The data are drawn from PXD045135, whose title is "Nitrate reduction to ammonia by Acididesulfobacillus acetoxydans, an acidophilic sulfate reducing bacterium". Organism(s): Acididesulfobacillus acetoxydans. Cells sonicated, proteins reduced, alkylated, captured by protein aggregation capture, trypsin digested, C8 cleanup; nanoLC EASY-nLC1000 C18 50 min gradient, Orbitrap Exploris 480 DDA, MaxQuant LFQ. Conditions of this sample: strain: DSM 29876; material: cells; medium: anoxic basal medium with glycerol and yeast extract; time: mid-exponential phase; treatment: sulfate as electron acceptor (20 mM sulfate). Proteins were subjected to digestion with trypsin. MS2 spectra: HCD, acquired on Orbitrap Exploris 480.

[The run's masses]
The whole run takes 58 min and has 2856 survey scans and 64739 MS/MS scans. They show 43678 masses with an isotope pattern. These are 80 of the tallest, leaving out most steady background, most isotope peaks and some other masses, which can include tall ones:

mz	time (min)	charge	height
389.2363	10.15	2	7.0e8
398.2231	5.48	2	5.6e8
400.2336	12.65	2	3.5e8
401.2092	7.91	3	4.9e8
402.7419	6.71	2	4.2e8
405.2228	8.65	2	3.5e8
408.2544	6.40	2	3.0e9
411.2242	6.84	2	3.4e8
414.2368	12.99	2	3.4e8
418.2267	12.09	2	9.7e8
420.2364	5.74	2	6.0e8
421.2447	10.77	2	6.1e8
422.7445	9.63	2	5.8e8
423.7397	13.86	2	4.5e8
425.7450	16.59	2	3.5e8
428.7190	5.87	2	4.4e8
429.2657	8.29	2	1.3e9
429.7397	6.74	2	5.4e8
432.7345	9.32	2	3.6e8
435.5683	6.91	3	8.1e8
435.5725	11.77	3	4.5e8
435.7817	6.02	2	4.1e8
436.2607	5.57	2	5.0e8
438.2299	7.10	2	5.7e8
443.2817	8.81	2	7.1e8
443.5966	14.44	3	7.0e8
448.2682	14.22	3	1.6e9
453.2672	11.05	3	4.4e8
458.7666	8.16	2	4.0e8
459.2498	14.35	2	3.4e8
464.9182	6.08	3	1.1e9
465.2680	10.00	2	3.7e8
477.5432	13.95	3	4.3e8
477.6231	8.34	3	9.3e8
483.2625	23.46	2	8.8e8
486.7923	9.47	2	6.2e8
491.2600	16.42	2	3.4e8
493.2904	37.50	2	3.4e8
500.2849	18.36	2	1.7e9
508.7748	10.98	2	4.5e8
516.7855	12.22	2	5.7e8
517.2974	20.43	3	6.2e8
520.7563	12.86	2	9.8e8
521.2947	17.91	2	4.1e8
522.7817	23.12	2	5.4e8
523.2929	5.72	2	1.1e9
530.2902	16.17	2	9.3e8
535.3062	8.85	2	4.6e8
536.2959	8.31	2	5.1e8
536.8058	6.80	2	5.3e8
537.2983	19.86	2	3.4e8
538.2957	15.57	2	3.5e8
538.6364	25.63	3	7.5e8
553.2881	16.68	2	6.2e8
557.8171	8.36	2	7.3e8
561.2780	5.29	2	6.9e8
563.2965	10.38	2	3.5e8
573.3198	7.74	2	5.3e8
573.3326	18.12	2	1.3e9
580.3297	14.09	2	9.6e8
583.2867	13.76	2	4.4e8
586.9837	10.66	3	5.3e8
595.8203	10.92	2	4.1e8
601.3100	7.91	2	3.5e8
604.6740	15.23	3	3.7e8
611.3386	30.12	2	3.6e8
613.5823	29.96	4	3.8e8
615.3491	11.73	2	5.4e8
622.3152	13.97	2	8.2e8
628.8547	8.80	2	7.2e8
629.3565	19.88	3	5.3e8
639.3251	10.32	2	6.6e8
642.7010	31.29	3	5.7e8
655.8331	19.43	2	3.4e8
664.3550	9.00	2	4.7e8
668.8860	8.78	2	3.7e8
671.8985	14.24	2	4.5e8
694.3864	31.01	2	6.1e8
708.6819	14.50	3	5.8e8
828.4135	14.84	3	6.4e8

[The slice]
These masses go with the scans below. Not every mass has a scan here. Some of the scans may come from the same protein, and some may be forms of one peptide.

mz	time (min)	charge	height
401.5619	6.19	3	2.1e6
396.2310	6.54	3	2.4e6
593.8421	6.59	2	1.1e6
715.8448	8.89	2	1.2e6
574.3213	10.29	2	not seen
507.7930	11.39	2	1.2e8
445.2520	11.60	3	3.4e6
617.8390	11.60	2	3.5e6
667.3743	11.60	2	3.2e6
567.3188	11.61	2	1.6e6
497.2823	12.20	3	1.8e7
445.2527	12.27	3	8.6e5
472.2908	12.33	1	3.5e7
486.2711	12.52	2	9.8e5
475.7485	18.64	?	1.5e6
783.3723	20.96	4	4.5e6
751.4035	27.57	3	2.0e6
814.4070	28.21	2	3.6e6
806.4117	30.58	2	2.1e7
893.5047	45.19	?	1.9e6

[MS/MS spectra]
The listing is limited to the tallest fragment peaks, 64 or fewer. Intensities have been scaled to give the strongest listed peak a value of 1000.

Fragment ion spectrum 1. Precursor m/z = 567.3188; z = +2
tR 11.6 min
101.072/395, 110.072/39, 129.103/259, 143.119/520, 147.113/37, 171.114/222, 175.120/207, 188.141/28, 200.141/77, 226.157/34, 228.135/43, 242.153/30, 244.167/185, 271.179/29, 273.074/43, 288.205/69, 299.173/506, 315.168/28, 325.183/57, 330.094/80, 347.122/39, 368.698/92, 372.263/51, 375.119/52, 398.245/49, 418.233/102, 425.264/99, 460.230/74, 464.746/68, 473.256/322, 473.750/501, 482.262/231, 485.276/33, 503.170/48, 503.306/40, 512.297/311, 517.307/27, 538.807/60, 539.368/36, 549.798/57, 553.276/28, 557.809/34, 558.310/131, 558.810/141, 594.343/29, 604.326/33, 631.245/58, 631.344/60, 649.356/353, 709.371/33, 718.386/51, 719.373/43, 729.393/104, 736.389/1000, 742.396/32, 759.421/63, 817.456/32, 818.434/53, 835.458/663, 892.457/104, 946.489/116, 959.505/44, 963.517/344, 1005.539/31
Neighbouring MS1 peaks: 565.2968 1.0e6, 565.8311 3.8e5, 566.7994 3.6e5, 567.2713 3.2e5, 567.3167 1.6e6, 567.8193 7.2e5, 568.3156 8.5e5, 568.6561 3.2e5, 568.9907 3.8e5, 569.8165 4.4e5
Proposed sequence: GIQVSHSHIR 0.99
Annotation: imm. Q (101.072); imm. H (110.072); a2 (143.119); b2 (171.114); y1 (175.120); QV-CO internal (200.141); QV internal (228.135); IQ internal (242.153); a3 (271.179); y2 (288.205); b3 (299.173); QVS internal (315.168); y5^2 (325.183); y6^2 (368.698); b4 (398.245); y7^2 (418.233); y3 (425.264); y8-H2O^2 (473.256); y8-NH3^2 (473.750); y8^2 (482.262); b5 (485.276); y4 (512.297); y9^2 (538.807); prec-H2O^2 (558.310); prec-H2O^2 M+1 (558.810); b6-H2O (604.326); y5-H2O (631.344); y5 (649.356); b7 (709.371); y6 (736.389); y7-NH3 (818.434); y7 (835.458); y8-NH3 (946.489); b9 (959.505); y8 (963.517)

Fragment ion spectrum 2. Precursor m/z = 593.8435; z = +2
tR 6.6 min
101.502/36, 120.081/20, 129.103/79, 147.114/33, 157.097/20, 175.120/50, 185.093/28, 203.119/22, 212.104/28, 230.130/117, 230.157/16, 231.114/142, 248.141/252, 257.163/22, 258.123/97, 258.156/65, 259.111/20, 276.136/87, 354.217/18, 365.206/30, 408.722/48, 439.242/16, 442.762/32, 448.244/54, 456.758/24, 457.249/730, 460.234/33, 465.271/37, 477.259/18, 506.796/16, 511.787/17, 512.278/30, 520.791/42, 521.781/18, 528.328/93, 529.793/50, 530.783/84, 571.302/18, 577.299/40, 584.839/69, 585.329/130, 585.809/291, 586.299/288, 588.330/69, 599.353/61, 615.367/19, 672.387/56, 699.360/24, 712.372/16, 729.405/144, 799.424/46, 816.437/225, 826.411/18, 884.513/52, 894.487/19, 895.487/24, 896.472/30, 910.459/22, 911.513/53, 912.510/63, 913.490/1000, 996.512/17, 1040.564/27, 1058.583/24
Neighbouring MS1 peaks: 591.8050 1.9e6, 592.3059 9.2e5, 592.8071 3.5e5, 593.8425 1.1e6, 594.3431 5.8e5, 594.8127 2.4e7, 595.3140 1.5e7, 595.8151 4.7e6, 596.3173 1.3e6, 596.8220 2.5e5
Proposed sequence: RTW(+15.99)KPNLQK 0.90
Annotation: y1-H2O (129.103); y1 (147.114); a2 (230.157); y2-H2O (257.163); b2 (258.156); b7-NH3^2 (448.244); b7^2 (456.758); b3 (460.234); y7^2 (465.271); b8-H2O^2 (511.787); b8-NH3^2 (512.278); b8^2 (520.791); b4-NH3 (571.302); prec-H2O^2 (584.839); prec-NH3^2 (585.329); b4 (588.330); y5 (599.353); b6 (799.424); a7 (884.513); b7-H2O (894.487); b7-NH3 (895.487); b7 (912.510); b8 (1040.564)

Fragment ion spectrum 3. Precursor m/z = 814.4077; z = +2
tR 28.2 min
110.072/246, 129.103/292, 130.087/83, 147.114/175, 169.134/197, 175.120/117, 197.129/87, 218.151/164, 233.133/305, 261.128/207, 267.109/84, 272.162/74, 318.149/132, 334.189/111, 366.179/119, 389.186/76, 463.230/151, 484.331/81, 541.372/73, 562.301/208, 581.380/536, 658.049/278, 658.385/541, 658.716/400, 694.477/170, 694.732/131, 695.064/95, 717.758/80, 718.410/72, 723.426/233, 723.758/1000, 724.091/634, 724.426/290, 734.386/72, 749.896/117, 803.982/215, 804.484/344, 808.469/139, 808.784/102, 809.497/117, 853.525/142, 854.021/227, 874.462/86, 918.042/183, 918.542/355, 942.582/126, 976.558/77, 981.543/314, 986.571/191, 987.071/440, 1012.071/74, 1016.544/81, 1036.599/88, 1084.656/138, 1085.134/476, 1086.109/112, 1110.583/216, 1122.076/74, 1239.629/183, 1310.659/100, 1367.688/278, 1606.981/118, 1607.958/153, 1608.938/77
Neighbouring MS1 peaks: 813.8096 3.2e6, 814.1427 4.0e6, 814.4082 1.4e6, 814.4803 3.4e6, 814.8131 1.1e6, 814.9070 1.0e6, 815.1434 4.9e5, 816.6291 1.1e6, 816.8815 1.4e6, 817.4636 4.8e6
Proposed sequence: M(+15.99)LGAEEGDDLPPVLR 0.99
Annotation: y1 (175.120); b2-CH4SO (197.129); a2 (233.133); b2 (261.128); b3 (318.149); b4 (389.186); y4 (484.331); y5 (581.380); y7 (809.497); y9 (981.543); y10 (1110.583); y11 (1239.629); y12 (1310.659); y13 (1367.688)

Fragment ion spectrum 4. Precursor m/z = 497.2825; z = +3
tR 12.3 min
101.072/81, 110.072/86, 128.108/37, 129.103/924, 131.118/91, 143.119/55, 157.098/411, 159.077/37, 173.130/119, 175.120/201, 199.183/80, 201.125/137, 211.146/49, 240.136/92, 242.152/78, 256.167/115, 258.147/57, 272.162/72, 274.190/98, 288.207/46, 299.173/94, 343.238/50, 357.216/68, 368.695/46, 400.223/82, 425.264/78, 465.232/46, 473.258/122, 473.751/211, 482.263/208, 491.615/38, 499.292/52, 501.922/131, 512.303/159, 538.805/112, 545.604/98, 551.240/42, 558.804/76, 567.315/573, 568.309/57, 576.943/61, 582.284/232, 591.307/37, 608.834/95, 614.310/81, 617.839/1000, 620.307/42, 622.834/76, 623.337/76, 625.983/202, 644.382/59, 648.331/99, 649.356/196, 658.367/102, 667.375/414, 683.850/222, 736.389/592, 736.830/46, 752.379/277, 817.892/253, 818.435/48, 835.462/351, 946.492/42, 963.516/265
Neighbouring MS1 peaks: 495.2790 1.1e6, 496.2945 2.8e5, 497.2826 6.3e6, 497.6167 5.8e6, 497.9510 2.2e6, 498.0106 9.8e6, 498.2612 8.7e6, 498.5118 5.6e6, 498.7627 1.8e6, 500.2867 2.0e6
Against scan 1, this peptide measures about 356.20 Da heavier. Recurring here: that scan's y3, y5, y6, y6^2, y7, y8, y8^2 and y9^2.
Proposed sequence: GVVTGIQVSHSHIR 0.99
Annotation: imm. Q (101.072); imm. H (110.072); a2 (129.103); b2 (157.098); TG internal (159.077); VT-CO internal (173.130); y1 (175.120); VT internal (201.125); VTG-H2O internal (240.136); IQ internal (242.152); b3 (256.167); VTG internal (258.147); TGI internal (272.162); y2 (288.207); GIQ internal (299.173); b4 (357.216); y6^2 (368.695); TGIQ internal (400.223); y3 (425.264); y8-H2O^2 (473.258); y8-NH3^2 (473.751); y8^2 (482.263); y9^2 (538.805); y10-NH3^2 (558.804); y10^2 (567.315); y11-H2O^2 (608.834); y11^2 (617.839); y5 (649.356); b13^2 (658.367); y12^2 (667.375); y6 (736.389); y7-NH3 (818.435); y7 (835.462); y8-NH3 (946.492); y8 (963.516)

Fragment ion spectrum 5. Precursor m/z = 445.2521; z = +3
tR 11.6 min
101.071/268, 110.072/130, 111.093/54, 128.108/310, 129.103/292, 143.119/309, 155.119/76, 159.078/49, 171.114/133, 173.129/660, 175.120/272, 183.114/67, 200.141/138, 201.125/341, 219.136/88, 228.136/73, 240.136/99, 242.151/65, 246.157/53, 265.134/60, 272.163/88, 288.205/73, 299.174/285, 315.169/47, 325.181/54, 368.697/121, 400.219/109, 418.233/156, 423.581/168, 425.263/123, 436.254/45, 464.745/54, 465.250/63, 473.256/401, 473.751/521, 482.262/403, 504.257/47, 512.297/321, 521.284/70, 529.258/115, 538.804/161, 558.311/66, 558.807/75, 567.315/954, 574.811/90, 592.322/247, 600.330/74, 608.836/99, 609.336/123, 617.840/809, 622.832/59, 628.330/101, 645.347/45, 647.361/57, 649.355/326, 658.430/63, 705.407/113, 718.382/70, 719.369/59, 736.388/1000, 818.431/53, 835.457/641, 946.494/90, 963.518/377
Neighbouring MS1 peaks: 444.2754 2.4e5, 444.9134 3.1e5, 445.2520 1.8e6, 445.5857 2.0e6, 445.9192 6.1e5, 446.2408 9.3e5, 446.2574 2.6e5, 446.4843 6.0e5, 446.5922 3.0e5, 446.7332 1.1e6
Relative to scan 4, the neutral mass is about 156.09 Da lighter. Recurring here: scan 4's y6, y6^2, y7, y8, y8^2, y9^2, y10^2 and y11^2. Moved by the same mass: that scan's b4 to 201.125 (b2 here).
Proposed sequence: VTGIQVSHSHIR 0.99
Annotation: imm. Q (101.071); imm. H (110.072); GI-CO internal (143.119); TG internal (159.078); GI internal (171.114); a2 (173.129); y1 (175.120); b2-H2O (183.114); QV-CO internal (200.141); b2 (201.125); QV internal (228.136); b3-H2O (240.136); IQ internal (242.151); TGI internal (272.163); y2 (288.205); GIQ internal (299.174); QVS internal (315.169); y5^2 (325.181); y6^2 (368.697); TGIQ internal (400.219); y7^2 (418.233); y3 (425.263); y8-H2O^2 (473.256); y8-NH3^2 (473.751); y8^2 (482.262); y4 (512.297); y9^2 (538.804); y10-H2O^2 (558.311); y10-NH3^2 (558.807); y10^2 (567.315); y11-H2O^2 (608.836); y11-H2O^2 M+1 (609.336); y11^2 (617.840); y5 (649.355); y6-H2O (718.382); y6-NH3 (719.369); y6 (736.388); y7-NH3 (818.431); y7 (835.457); y8-NH3 (946.494); y8 (963.518)

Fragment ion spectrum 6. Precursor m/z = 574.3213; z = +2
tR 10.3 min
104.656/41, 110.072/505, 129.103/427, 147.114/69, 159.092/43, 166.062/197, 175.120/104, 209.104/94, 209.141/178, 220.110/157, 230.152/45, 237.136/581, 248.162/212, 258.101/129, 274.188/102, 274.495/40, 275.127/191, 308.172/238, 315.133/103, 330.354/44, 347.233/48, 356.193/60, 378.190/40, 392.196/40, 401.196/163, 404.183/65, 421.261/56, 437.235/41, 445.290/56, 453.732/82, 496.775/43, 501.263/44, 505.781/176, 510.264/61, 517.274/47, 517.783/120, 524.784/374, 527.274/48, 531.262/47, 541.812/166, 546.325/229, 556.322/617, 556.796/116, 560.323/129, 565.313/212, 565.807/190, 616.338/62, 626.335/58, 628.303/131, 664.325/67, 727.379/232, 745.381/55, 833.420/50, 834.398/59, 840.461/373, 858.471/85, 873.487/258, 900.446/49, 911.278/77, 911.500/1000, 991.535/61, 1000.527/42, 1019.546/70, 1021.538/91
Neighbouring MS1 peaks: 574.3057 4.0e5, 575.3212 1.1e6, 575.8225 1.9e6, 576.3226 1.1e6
Proposed sequence: VHALVN(-17.03)GTPTR 0.65
Annotation: imm. H (110.072); y1 (175.120); HA internal (209.104); a2 (209.141); b2 (237.136); b3 (308.172); y3-NH3 (356.193); b4 (421.261); y10^2 (524.784); prec-H2O^2 (565.313); prec-NH3^2 (565.807); y6 (628.303); y7 (727.379); y8 (840.461); y9 (911.500)

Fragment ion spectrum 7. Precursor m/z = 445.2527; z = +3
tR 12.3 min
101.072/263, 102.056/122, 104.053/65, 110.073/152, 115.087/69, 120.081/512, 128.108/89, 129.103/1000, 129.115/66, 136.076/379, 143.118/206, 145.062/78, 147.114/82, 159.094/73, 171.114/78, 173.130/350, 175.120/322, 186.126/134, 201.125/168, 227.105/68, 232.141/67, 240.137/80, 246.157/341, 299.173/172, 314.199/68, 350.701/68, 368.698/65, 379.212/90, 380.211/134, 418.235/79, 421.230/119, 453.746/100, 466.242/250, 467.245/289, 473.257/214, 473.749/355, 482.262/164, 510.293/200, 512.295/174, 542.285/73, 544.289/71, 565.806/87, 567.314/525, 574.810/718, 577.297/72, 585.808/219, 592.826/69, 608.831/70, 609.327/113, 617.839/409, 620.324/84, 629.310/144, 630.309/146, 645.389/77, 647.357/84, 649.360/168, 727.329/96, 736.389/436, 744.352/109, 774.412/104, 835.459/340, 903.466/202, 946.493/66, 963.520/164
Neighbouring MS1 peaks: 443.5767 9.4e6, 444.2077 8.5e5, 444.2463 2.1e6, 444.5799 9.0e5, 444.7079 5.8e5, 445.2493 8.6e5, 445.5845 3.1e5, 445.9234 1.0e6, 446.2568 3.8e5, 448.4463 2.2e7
The same precursor as scan 5. The peaks in common include that scan's y6, y6^2, y7, y7^2, y8, y8^2, y10^2 and y11^2.
Proposed sequence: VTGIQVSHSHIR 0.99
Annotation: imm. Q (101.072); imm. H (110.073); imm. R (129.115); a2 (173.130); y1 (175.120); b2 (201.125); b3-H2O (240.137); GIQ internal (299.173); y6^2 (368.698); y7^2 (418.235); y8-H2O^2 (473.257); y8-NH3^2 (473.749); y8^2 (482.262); y4 (512.295); y10^2 (567.314); y11-H2O^2 (608.831); y11-NH3^2 (609.327); y11^2 (617.839); y5 (649.360); y6 (736.389); y7 (835.459); y8-NH3 (946.493); y8 (963.520)

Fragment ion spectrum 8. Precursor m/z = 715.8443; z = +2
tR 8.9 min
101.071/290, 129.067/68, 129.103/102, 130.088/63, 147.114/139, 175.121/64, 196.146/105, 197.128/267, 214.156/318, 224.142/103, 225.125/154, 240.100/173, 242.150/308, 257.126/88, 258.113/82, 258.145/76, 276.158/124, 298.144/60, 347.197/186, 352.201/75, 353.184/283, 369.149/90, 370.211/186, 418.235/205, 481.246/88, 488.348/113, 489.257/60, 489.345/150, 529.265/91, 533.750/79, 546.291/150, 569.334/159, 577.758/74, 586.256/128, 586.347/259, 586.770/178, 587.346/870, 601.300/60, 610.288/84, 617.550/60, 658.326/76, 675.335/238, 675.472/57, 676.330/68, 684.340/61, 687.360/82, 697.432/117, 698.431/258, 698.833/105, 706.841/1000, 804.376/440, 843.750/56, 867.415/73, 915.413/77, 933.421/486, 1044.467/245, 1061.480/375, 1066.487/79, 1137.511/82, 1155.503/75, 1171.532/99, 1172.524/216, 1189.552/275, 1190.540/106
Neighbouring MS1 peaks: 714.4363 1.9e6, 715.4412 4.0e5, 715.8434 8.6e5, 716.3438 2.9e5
Proposed sequence: QLQQEEEQAAEK 0.99
Annotation: a1 (101.071); y1-H2O (129.103); y1-NH3 (130.088); y1 (147.114); a2 (214.156); b2-H2O (224.142); b2-NH3 (225.125); b2 (242.150); QQ internal (257.126); y2-H2O (258.145); y2 (276.158); y3 (347.197); b3-H2O (352.201); b3-NH3 (353.184); b3 (370.211); y4 (418.235); b4-NH3 (481.246); y5-NH3 (529.265); y5 (546.291); b5-NH3 (610.288); y6 (675.335); prec-H2O^2 (706.841); y7 (804.376); y8-H2O (915.413); y8 (933.421); y9-NH3 (1044.467); y9 (1061.480); b9-H2O (1066.487); y10-H2O (1171.532); y10-NH3 (1172.524); y10 (1189.552)

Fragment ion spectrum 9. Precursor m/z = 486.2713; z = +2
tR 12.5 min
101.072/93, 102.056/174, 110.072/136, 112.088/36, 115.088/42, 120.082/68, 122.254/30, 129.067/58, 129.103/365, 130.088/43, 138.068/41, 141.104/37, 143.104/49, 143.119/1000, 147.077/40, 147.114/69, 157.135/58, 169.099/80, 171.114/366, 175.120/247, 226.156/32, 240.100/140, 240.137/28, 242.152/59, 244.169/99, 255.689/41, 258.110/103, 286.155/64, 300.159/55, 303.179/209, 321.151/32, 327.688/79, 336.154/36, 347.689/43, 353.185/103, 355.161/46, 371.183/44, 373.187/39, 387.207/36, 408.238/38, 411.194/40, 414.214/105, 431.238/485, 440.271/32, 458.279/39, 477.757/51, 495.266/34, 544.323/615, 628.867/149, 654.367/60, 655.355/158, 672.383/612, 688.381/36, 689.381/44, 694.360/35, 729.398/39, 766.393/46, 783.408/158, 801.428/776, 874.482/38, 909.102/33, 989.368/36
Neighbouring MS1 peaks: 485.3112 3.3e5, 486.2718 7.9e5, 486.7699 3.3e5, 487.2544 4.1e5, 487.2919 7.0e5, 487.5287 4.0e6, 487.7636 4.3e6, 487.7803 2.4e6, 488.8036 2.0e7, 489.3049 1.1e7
Proposed sequence: GLEQLQQR 0.99
Annotation: imm. Q (101.072); imm. E (102.056); imm. R-NH3 (112.088); a2 (143.119); b2 (171.114); y1 (175.120); EQ-H2O internal (240.100); QL internal (242.152); EQ internal (258.110); y2-NH3 (286.155); b3 (300.159); y2 (303.179); b4-NH3 (411.194); y3-NH3 (414.214); y3 (431.238); prec-NH3^2 (477.757); y4 (544.323); y5-NH3 (655.355); y5 (672.383); y6-H2O (783.408); y6 (801.428)

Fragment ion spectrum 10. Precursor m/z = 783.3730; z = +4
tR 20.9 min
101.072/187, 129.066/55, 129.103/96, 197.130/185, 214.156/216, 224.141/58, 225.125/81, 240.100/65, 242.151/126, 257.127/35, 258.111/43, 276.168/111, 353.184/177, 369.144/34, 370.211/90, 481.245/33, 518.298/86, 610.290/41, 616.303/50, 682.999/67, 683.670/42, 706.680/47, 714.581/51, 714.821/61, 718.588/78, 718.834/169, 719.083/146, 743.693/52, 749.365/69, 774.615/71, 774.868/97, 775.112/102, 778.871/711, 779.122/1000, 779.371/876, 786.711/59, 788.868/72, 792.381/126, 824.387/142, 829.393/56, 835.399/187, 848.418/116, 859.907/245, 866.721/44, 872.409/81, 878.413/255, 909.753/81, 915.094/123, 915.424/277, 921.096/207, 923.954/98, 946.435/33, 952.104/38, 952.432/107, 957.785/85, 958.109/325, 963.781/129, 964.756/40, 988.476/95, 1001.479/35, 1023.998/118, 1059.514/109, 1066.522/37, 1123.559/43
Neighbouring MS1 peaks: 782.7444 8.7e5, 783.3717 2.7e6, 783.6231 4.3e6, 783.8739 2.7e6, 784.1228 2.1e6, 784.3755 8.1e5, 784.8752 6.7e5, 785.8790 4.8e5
Proposed sequence: QLQQEEEQAAEKAAAEREQDGTGDLETR 0.99
Annotation: a1 (101.072); a2 (214.156); b2-H2O (224.141); b2-NH3 (225.125); QE-H2O internal (240.100); b2 (242.151); QQ internal (257.127); QE internal (258.111); y2 (276.168); b3-NH3 (353.184); b3 (370.211); b4-NH3 (481.245); y4 (518.298); b5-NH3 (610.290); y17^3 (616.303); y19^3 (682.999); y20^3 (706.680); y21^3 (749.365); prec-H2O^4 (778.871); prec-NH3^4 (779.122); prec-NH3^4 M+1 (779.371); y14^2 (788.868); y22^3 (792.381); y15^2 (824.387); y23^3 (835.399); y8 (848.418); y16^2 (859.907); y24^3 (878.413); y25^3 (921.096); y17^2 (923.954); b26^3 (952.432); y26^3 (963.781); y18^2 (988.476); y27^3 (1001.479); y19^2 (1023.998); y20^2 (1059.514)

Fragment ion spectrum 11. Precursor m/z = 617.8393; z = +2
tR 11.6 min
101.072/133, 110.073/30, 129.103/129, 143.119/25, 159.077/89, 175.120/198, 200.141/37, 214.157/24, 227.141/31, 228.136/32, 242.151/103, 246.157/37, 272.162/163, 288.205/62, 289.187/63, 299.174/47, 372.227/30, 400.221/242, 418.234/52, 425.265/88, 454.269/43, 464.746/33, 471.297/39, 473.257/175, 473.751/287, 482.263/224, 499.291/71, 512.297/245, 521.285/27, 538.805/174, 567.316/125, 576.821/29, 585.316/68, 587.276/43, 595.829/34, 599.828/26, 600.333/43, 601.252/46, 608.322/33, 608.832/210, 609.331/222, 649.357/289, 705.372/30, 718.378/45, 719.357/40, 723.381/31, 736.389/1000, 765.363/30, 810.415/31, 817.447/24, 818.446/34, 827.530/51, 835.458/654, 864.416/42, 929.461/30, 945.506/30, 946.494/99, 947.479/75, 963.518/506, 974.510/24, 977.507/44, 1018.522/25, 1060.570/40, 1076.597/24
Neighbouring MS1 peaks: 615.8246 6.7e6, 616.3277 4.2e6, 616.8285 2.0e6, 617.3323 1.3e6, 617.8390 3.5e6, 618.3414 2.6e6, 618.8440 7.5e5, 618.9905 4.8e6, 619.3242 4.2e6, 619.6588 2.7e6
Relative to scan 5, the neutral mass is about 99.07 Da lighter. The two peak together, so the shorter may have broken off the longer in the ion source. Recurring here: scan 5's y5, y6, y7, y7^2, y8, y8^2, y9^2 and y10^2.
Proposed sequence: TGIQVSHSHIR 0.99
Annotation: imm. Q (101.072); imm. H (110.073); b2 (159.077); y1 (175.120); QV-CO internal (200.141); IQ-CO internal (214.157); QV internal (228.136); IQ internal (242.151); b3 (272.162); y2 (288.205); GIQ internal (299.174); a4 (372.227); b4 (400.221); y7^2 (418.234); y3 (425.265); a5 (471.297); y8-H2O^2 (473.257); y8-NH3^2 (473.751); y8^2 (482.263); b5 (499.291); y4 (512.297); y9^2 (538.805); y10^2 (567.316); prec-H2O^2 (608.832); prec-NH3^2 (609.331); y5 (649.357); b7-H2O (705.372); y6-H2O (718.378); y6-NH3 (719.357); b7 (723.381); y6 (736.389); b8 (810.415); y7-H2O (817.447); y7 (835.458); b9-H2O (929.461); y8-H2O (945.506); y8-NH3 (946.494); b9 (947.479); y8 (963.518); b10 (1060.570); y9 (1076.597)

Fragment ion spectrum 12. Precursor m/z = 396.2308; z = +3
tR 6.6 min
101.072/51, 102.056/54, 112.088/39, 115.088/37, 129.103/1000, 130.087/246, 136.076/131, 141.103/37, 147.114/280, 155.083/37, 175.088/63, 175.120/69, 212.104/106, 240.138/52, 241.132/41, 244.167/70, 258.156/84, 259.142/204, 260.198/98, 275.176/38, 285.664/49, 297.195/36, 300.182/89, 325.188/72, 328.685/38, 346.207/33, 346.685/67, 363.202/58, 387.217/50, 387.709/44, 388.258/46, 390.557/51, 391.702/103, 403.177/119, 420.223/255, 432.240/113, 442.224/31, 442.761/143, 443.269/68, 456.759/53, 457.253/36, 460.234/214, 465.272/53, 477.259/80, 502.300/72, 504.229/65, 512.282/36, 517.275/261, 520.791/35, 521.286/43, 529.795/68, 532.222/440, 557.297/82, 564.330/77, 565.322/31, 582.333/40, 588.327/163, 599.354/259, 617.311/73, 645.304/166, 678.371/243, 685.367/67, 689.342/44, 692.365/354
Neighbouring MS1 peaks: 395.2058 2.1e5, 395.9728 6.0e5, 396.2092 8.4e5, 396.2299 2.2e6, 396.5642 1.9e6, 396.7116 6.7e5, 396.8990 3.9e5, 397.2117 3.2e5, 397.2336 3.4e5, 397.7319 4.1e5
The same neutral mass as scan 2, at another charge and at about the same time. The peaks in common include scan 2's b2, b3, b4, b7^2, b8^2, y1, y5 and y7^2.
Proposed sequence: RTW(+15.99)KPNLQK 0.90
Annotation: imm. Q (101.072); imm. R-NH3 (112.088); y1-H2O (129.103); y1-NH3 (130.087); y1 (147.114); b2-NH3 (241.132); b2 (258.156); y2 (275.176); b4-H2O^2 (285.664); y5^2 (300.182); PNL internal (325.188); y3 (388.258); prec-NH3^3 (390.557); b6-NH3^2 (391.702); a3 (432.240); b3-H2O (442.224); b7^2 (456.759); b3 (460.234); y7^2 (465.272); y4 (502.300); b8-NH3^2 (512.282); b8^2 (520.791); y5-NH3 (582.333); b4 (588.327); y5 (599.354)

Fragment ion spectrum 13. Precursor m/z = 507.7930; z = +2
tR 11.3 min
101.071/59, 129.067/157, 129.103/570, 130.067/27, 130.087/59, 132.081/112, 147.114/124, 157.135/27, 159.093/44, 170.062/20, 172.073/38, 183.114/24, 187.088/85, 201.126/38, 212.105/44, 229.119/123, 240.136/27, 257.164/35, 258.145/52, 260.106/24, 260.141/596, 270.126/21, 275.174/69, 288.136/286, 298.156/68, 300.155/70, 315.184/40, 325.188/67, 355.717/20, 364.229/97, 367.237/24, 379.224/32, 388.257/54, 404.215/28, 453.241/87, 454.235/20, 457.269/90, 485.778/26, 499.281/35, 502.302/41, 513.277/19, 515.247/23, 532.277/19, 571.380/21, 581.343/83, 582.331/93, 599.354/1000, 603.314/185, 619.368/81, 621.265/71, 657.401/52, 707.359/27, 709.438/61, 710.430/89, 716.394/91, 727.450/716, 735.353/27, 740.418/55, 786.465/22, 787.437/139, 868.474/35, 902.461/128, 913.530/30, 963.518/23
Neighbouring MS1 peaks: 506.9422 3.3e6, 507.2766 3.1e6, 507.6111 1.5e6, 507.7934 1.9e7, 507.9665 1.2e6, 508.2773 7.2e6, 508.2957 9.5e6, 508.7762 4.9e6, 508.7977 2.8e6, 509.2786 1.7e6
Against scan 12, this peptide measures about 172.10 Da lighter. Shared peaks include that scan's y1, y2, y3, y4 and y5. Moved by the same mass: that scan's b3 to 288.136 (b2 here).
Proposed sequence: TWKPNLQK 0.99
Annotation: imm. Q (101.071); y1-H2O (129.103); y1-NH3 (130.087); y1 (147.114); imm. W (159.093); PN internal (212.105); y2-H2O (257.164); y2-NH3 (258.145); a2 (260.141); b2-H2O (270.126); y2 (275.174); b2 (288.136); WK internal (315.184); PNL internal (325.188); y6-NH3^2 (355.717); y6^2 (364.229); y3 (388.257); y7^2 (457.269); prec-NH3^2 (499.281); y4 (502.302); y5-NH3 (582.331); y5 (599.354); y6-NH3 (710.430); y6 (727.450); b6 (740.418); b7 (868.474); y7 (913.530)
Likely also present: LDALAQEGAK, 2+, precursor 508.28. Ions: b2 (229.119); b3 (300.155); y4 (404.215); y5 (532.277); y6 (603.314); y7 (716.394); y8 (787.437); y9 (902.461)

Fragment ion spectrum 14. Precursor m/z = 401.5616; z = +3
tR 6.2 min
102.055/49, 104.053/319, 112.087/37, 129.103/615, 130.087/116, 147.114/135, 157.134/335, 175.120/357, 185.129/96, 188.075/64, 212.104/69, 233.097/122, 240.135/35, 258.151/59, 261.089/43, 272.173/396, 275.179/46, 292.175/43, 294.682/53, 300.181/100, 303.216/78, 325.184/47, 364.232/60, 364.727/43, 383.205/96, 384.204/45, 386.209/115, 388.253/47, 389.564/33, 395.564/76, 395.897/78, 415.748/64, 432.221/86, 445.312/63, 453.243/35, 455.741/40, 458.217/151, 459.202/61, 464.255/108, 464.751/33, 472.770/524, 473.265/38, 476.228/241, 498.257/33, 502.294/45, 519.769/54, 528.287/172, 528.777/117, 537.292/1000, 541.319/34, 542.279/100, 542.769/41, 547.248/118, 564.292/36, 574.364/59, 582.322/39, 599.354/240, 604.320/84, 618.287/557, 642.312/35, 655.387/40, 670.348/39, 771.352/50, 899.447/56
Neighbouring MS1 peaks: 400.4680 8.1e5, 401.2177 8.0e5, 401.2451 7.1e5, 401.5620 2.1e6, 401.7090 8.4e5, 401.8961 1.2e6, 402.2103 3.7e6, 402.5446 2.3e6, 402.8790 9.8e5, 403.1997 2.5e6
Against scan 2, the neutral mass is about 15.99 Da heavier. Recurring here: that scan's b2, y1 and y5. Shifted by that mass, divided by the ion's charge: scan 2's b3 to 476.228, b4 to 604.320, b7^2 to 464.751, b8^2 to 528.777, y7^2 to 473.265.
Proposed sequence: RTW(+31.99)KPNLQK 0.85
Annotation: imm. R-NH3 (112.087); y1-H2O (129.103); y1-NH3 (130.087); y1 (147.114); b2 (258.151); y5^2 (300.181); y6^2 (364.232); y3 (388.253); prec-H2O^3 (395.564); prec-H2O^3 M+1 (395.897); PNLQ internal (453.243); b7-H2O^2 (455.741); b3-H2O (458.217); b3-NH3 (459.202); b7^2 (464.751); y7^2 (473.265); b3 (476.228); y4 (502.294); b8-H2O^2 (519.769); b8^2 (528.777); y5-NH3 (582.322); y5 (599.354); b4 (604.320)

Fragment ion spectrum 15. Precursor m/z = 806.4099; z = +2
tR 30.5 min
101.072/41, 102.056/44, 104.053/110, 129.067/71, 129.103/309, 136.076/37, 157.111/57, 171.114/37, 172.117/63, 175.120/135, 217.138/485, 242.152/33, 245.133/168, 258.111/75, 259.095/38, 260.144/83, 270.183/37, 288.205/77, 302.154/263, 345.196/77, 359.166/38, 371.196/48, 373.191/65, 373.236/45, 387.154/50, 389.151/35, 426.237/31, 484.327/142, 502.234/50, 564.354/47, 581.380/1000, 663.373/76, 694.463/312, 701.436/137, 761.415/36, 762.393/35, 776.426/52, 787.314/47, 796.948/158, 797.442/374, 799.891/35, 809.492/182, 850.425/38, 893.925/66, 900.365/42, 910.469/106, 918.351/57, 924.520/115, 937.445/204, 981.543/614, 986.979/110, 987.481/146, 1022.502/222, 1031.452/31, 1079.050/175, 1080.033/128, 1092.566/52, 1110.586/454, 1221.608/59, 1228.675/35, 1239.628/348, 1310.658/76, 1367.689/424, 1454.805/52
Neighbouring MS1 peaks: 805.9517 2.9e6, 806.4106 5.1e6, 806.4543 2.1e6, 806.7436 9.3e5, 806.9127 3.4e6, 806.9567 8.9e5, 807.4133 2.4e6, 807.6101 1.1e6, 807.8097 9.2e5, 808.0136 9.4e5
Relative to scan 3, this peptide measures about 16.00 Da lighter. Recurring here: scan 3's y4, y5, y7, y9, y10, y11, y12 and y13. Shifted by that mass: that scan's b2 to 245.133, b3 to 302.154, b4 to 373.191.
Proposed sequence: MLGAEEGDDLPPVLR 0.99
Annotation: GA-CO internal (101.072); imm. E (102.056); imm. M (104.053); GA internal (129.067); y1-H2O (157.111); LG internal (171.114); y1 (175.120); a2 (217.138); LGA internal (242.152); b2 (245.133); GAE internal (258.111); EE internal (259.095); y2 (288.205); b3 (302.154); a4 (345.196); LGAE internal (371.196); b4 (373.191); GAEE internal (387.154); y4 (484.327); b5 (502.234); y5-NH3 (564.354); y5 (581.380); y6 (694.463); y7 (809.492); b9 (918.351); y8 (924.520); y9 (981.543); y10-H2O (1092.566); y10 (1110.586); y11-H2O (1221.608); y11 (1239.628); y12 (1310.658); y13 (1367.689)

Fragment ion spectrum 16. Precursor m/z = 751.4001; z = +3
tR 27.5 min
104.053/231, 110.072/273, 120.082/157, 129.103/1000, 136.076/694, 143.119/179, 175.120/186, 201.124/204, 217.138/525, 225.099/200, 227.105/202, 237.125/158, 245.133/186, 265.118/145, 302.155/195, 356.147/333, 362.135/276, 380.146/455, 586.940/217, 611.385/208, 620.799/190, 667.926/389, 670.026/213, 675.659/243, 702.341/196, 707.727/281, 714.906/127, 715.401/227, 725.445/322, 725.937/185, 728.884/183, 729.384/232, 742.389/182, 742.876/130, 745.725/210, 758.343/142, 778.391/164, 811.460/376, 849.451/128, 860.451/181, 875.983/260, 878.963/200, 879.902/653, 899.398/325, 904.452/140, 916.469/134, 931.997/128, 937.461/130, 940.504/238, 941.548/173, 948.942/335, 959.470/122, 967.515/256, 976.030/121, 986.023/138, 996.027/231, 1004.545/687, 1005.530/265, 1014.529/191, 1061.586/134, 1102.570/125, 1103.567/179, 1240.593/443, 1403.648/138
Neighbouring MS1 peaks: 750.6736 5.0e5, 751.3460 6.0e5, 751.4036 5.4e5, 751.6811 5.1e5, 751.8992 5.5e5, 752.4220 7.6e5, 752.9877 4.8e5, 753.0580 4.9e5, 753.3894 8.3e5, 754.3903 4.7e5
Relative to scan 15, the neutral mass is about 640.37 Da heavier. Shared peaks include scan 15's b2, b3 and y1.
Proposed sequence: MLGAEEGDDLPPVLRQRLSR 0.99
Annotation: imm. M (104.053); y1 (175.120); a2 (217.138); b2 (245.133); b3 (302.155); y10^2 (611.385); y11^2 (667.926); y18^3 (670.026); y19^3 (707.727); y12^2 (725.445); prec-NH3^3 (745.725); y14^2 (811.460); y15^2 (875.983); y16-NH3^2 (931.997); y16^2 (940.504); y17-NH3^2 (967.515); y17^2 (976.030); b18^2 (996.027); y18^2 (1004.545)

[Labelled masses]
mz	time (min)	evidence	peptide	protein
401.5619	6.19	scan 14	RTW(+31.99)KPNLQK	rpmB
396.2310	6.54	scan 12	RTW(+15.99)KPNLQK	rpmB
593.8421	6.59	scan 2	RTW(+15.99)KPNLQK	rpmB
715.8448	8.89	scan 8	QLQQEEEQAAEK	AMP-dependent synthetase/ligase (A0A8S0WP26)
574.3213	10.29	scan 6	VHALVN(-17.03)GTPTR (uncertain)	rpmB, if the peptide is right
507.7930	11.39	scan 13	TWKPNLQK	rpmB
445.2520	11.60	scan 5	VTGIQVSHSHIR	rpmB
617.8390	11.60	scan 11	TGIQVSHSHIR	rpmB
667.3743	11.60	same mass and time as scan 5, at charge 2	VTGIQVSHSHIR	rpmB
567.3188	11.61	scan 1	GIQVSHSHIR	rpmB
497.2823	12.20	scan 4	GVVTGIQVSHSHIR	rpmB
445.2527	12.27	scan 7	VTGIQVSHSHIR	rpmB
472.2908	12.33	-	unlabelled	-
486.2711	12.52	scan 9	GLEQLQQR	2Fe-2S ferredoxin-type iron-sulfur binding domain protein (A0A8S0XXD4)
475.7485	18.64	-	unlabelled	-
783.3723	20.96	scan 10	QLQQEEEQAAEKAAAEREQDGTGDLETR	AMP-dependent synthetase/ligase (A0A8S0WP26)
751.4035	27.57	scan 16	MLGAEEGDDLPPVLRQRLSR	2Fe-2S ferredoxin-type iron-sulfur binding domain protein (A0A8S0XXD4)
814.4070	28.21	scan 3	M(+15.99)LGAEEGDDLPPVLR	2Fe-2S ferredoxin-type iron-sulfur binding domain protein (A0A8S0XXD4)
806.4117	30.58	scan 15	MLGAEEGDDLPPVLR	2Fe-2S ferredoxin-type iron-sulfur binding domain protein (A0A8S0XXD4)
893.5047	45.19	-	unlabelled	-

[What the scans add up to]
- Scans 1, 2, 4, 5, 7, 11, 12, 13 and 14: 6 peptides of Large ribosomal subunit protein bL28 (rpmB, A0A8S0Y022). These scans cover residues 11-24 and 27-35 of its 63 residues. Scan 6 may belong here too.
- Scans 3, 9, 15 and 16: 3 peptides of 2Fe-2S ferredoxin-type iron-sulfur binding domain protein (DEACI_0771, A0A8S0XXD4). These scans cover residues 243-250 and 449-468 of its 611 residues.
- Scans 8 and 10: 2 peptides of AMP-dependent synthetase/ligase (DEACI_1579, A0A8S0WP26). These scans cover residues 568-595 of its 604 residues.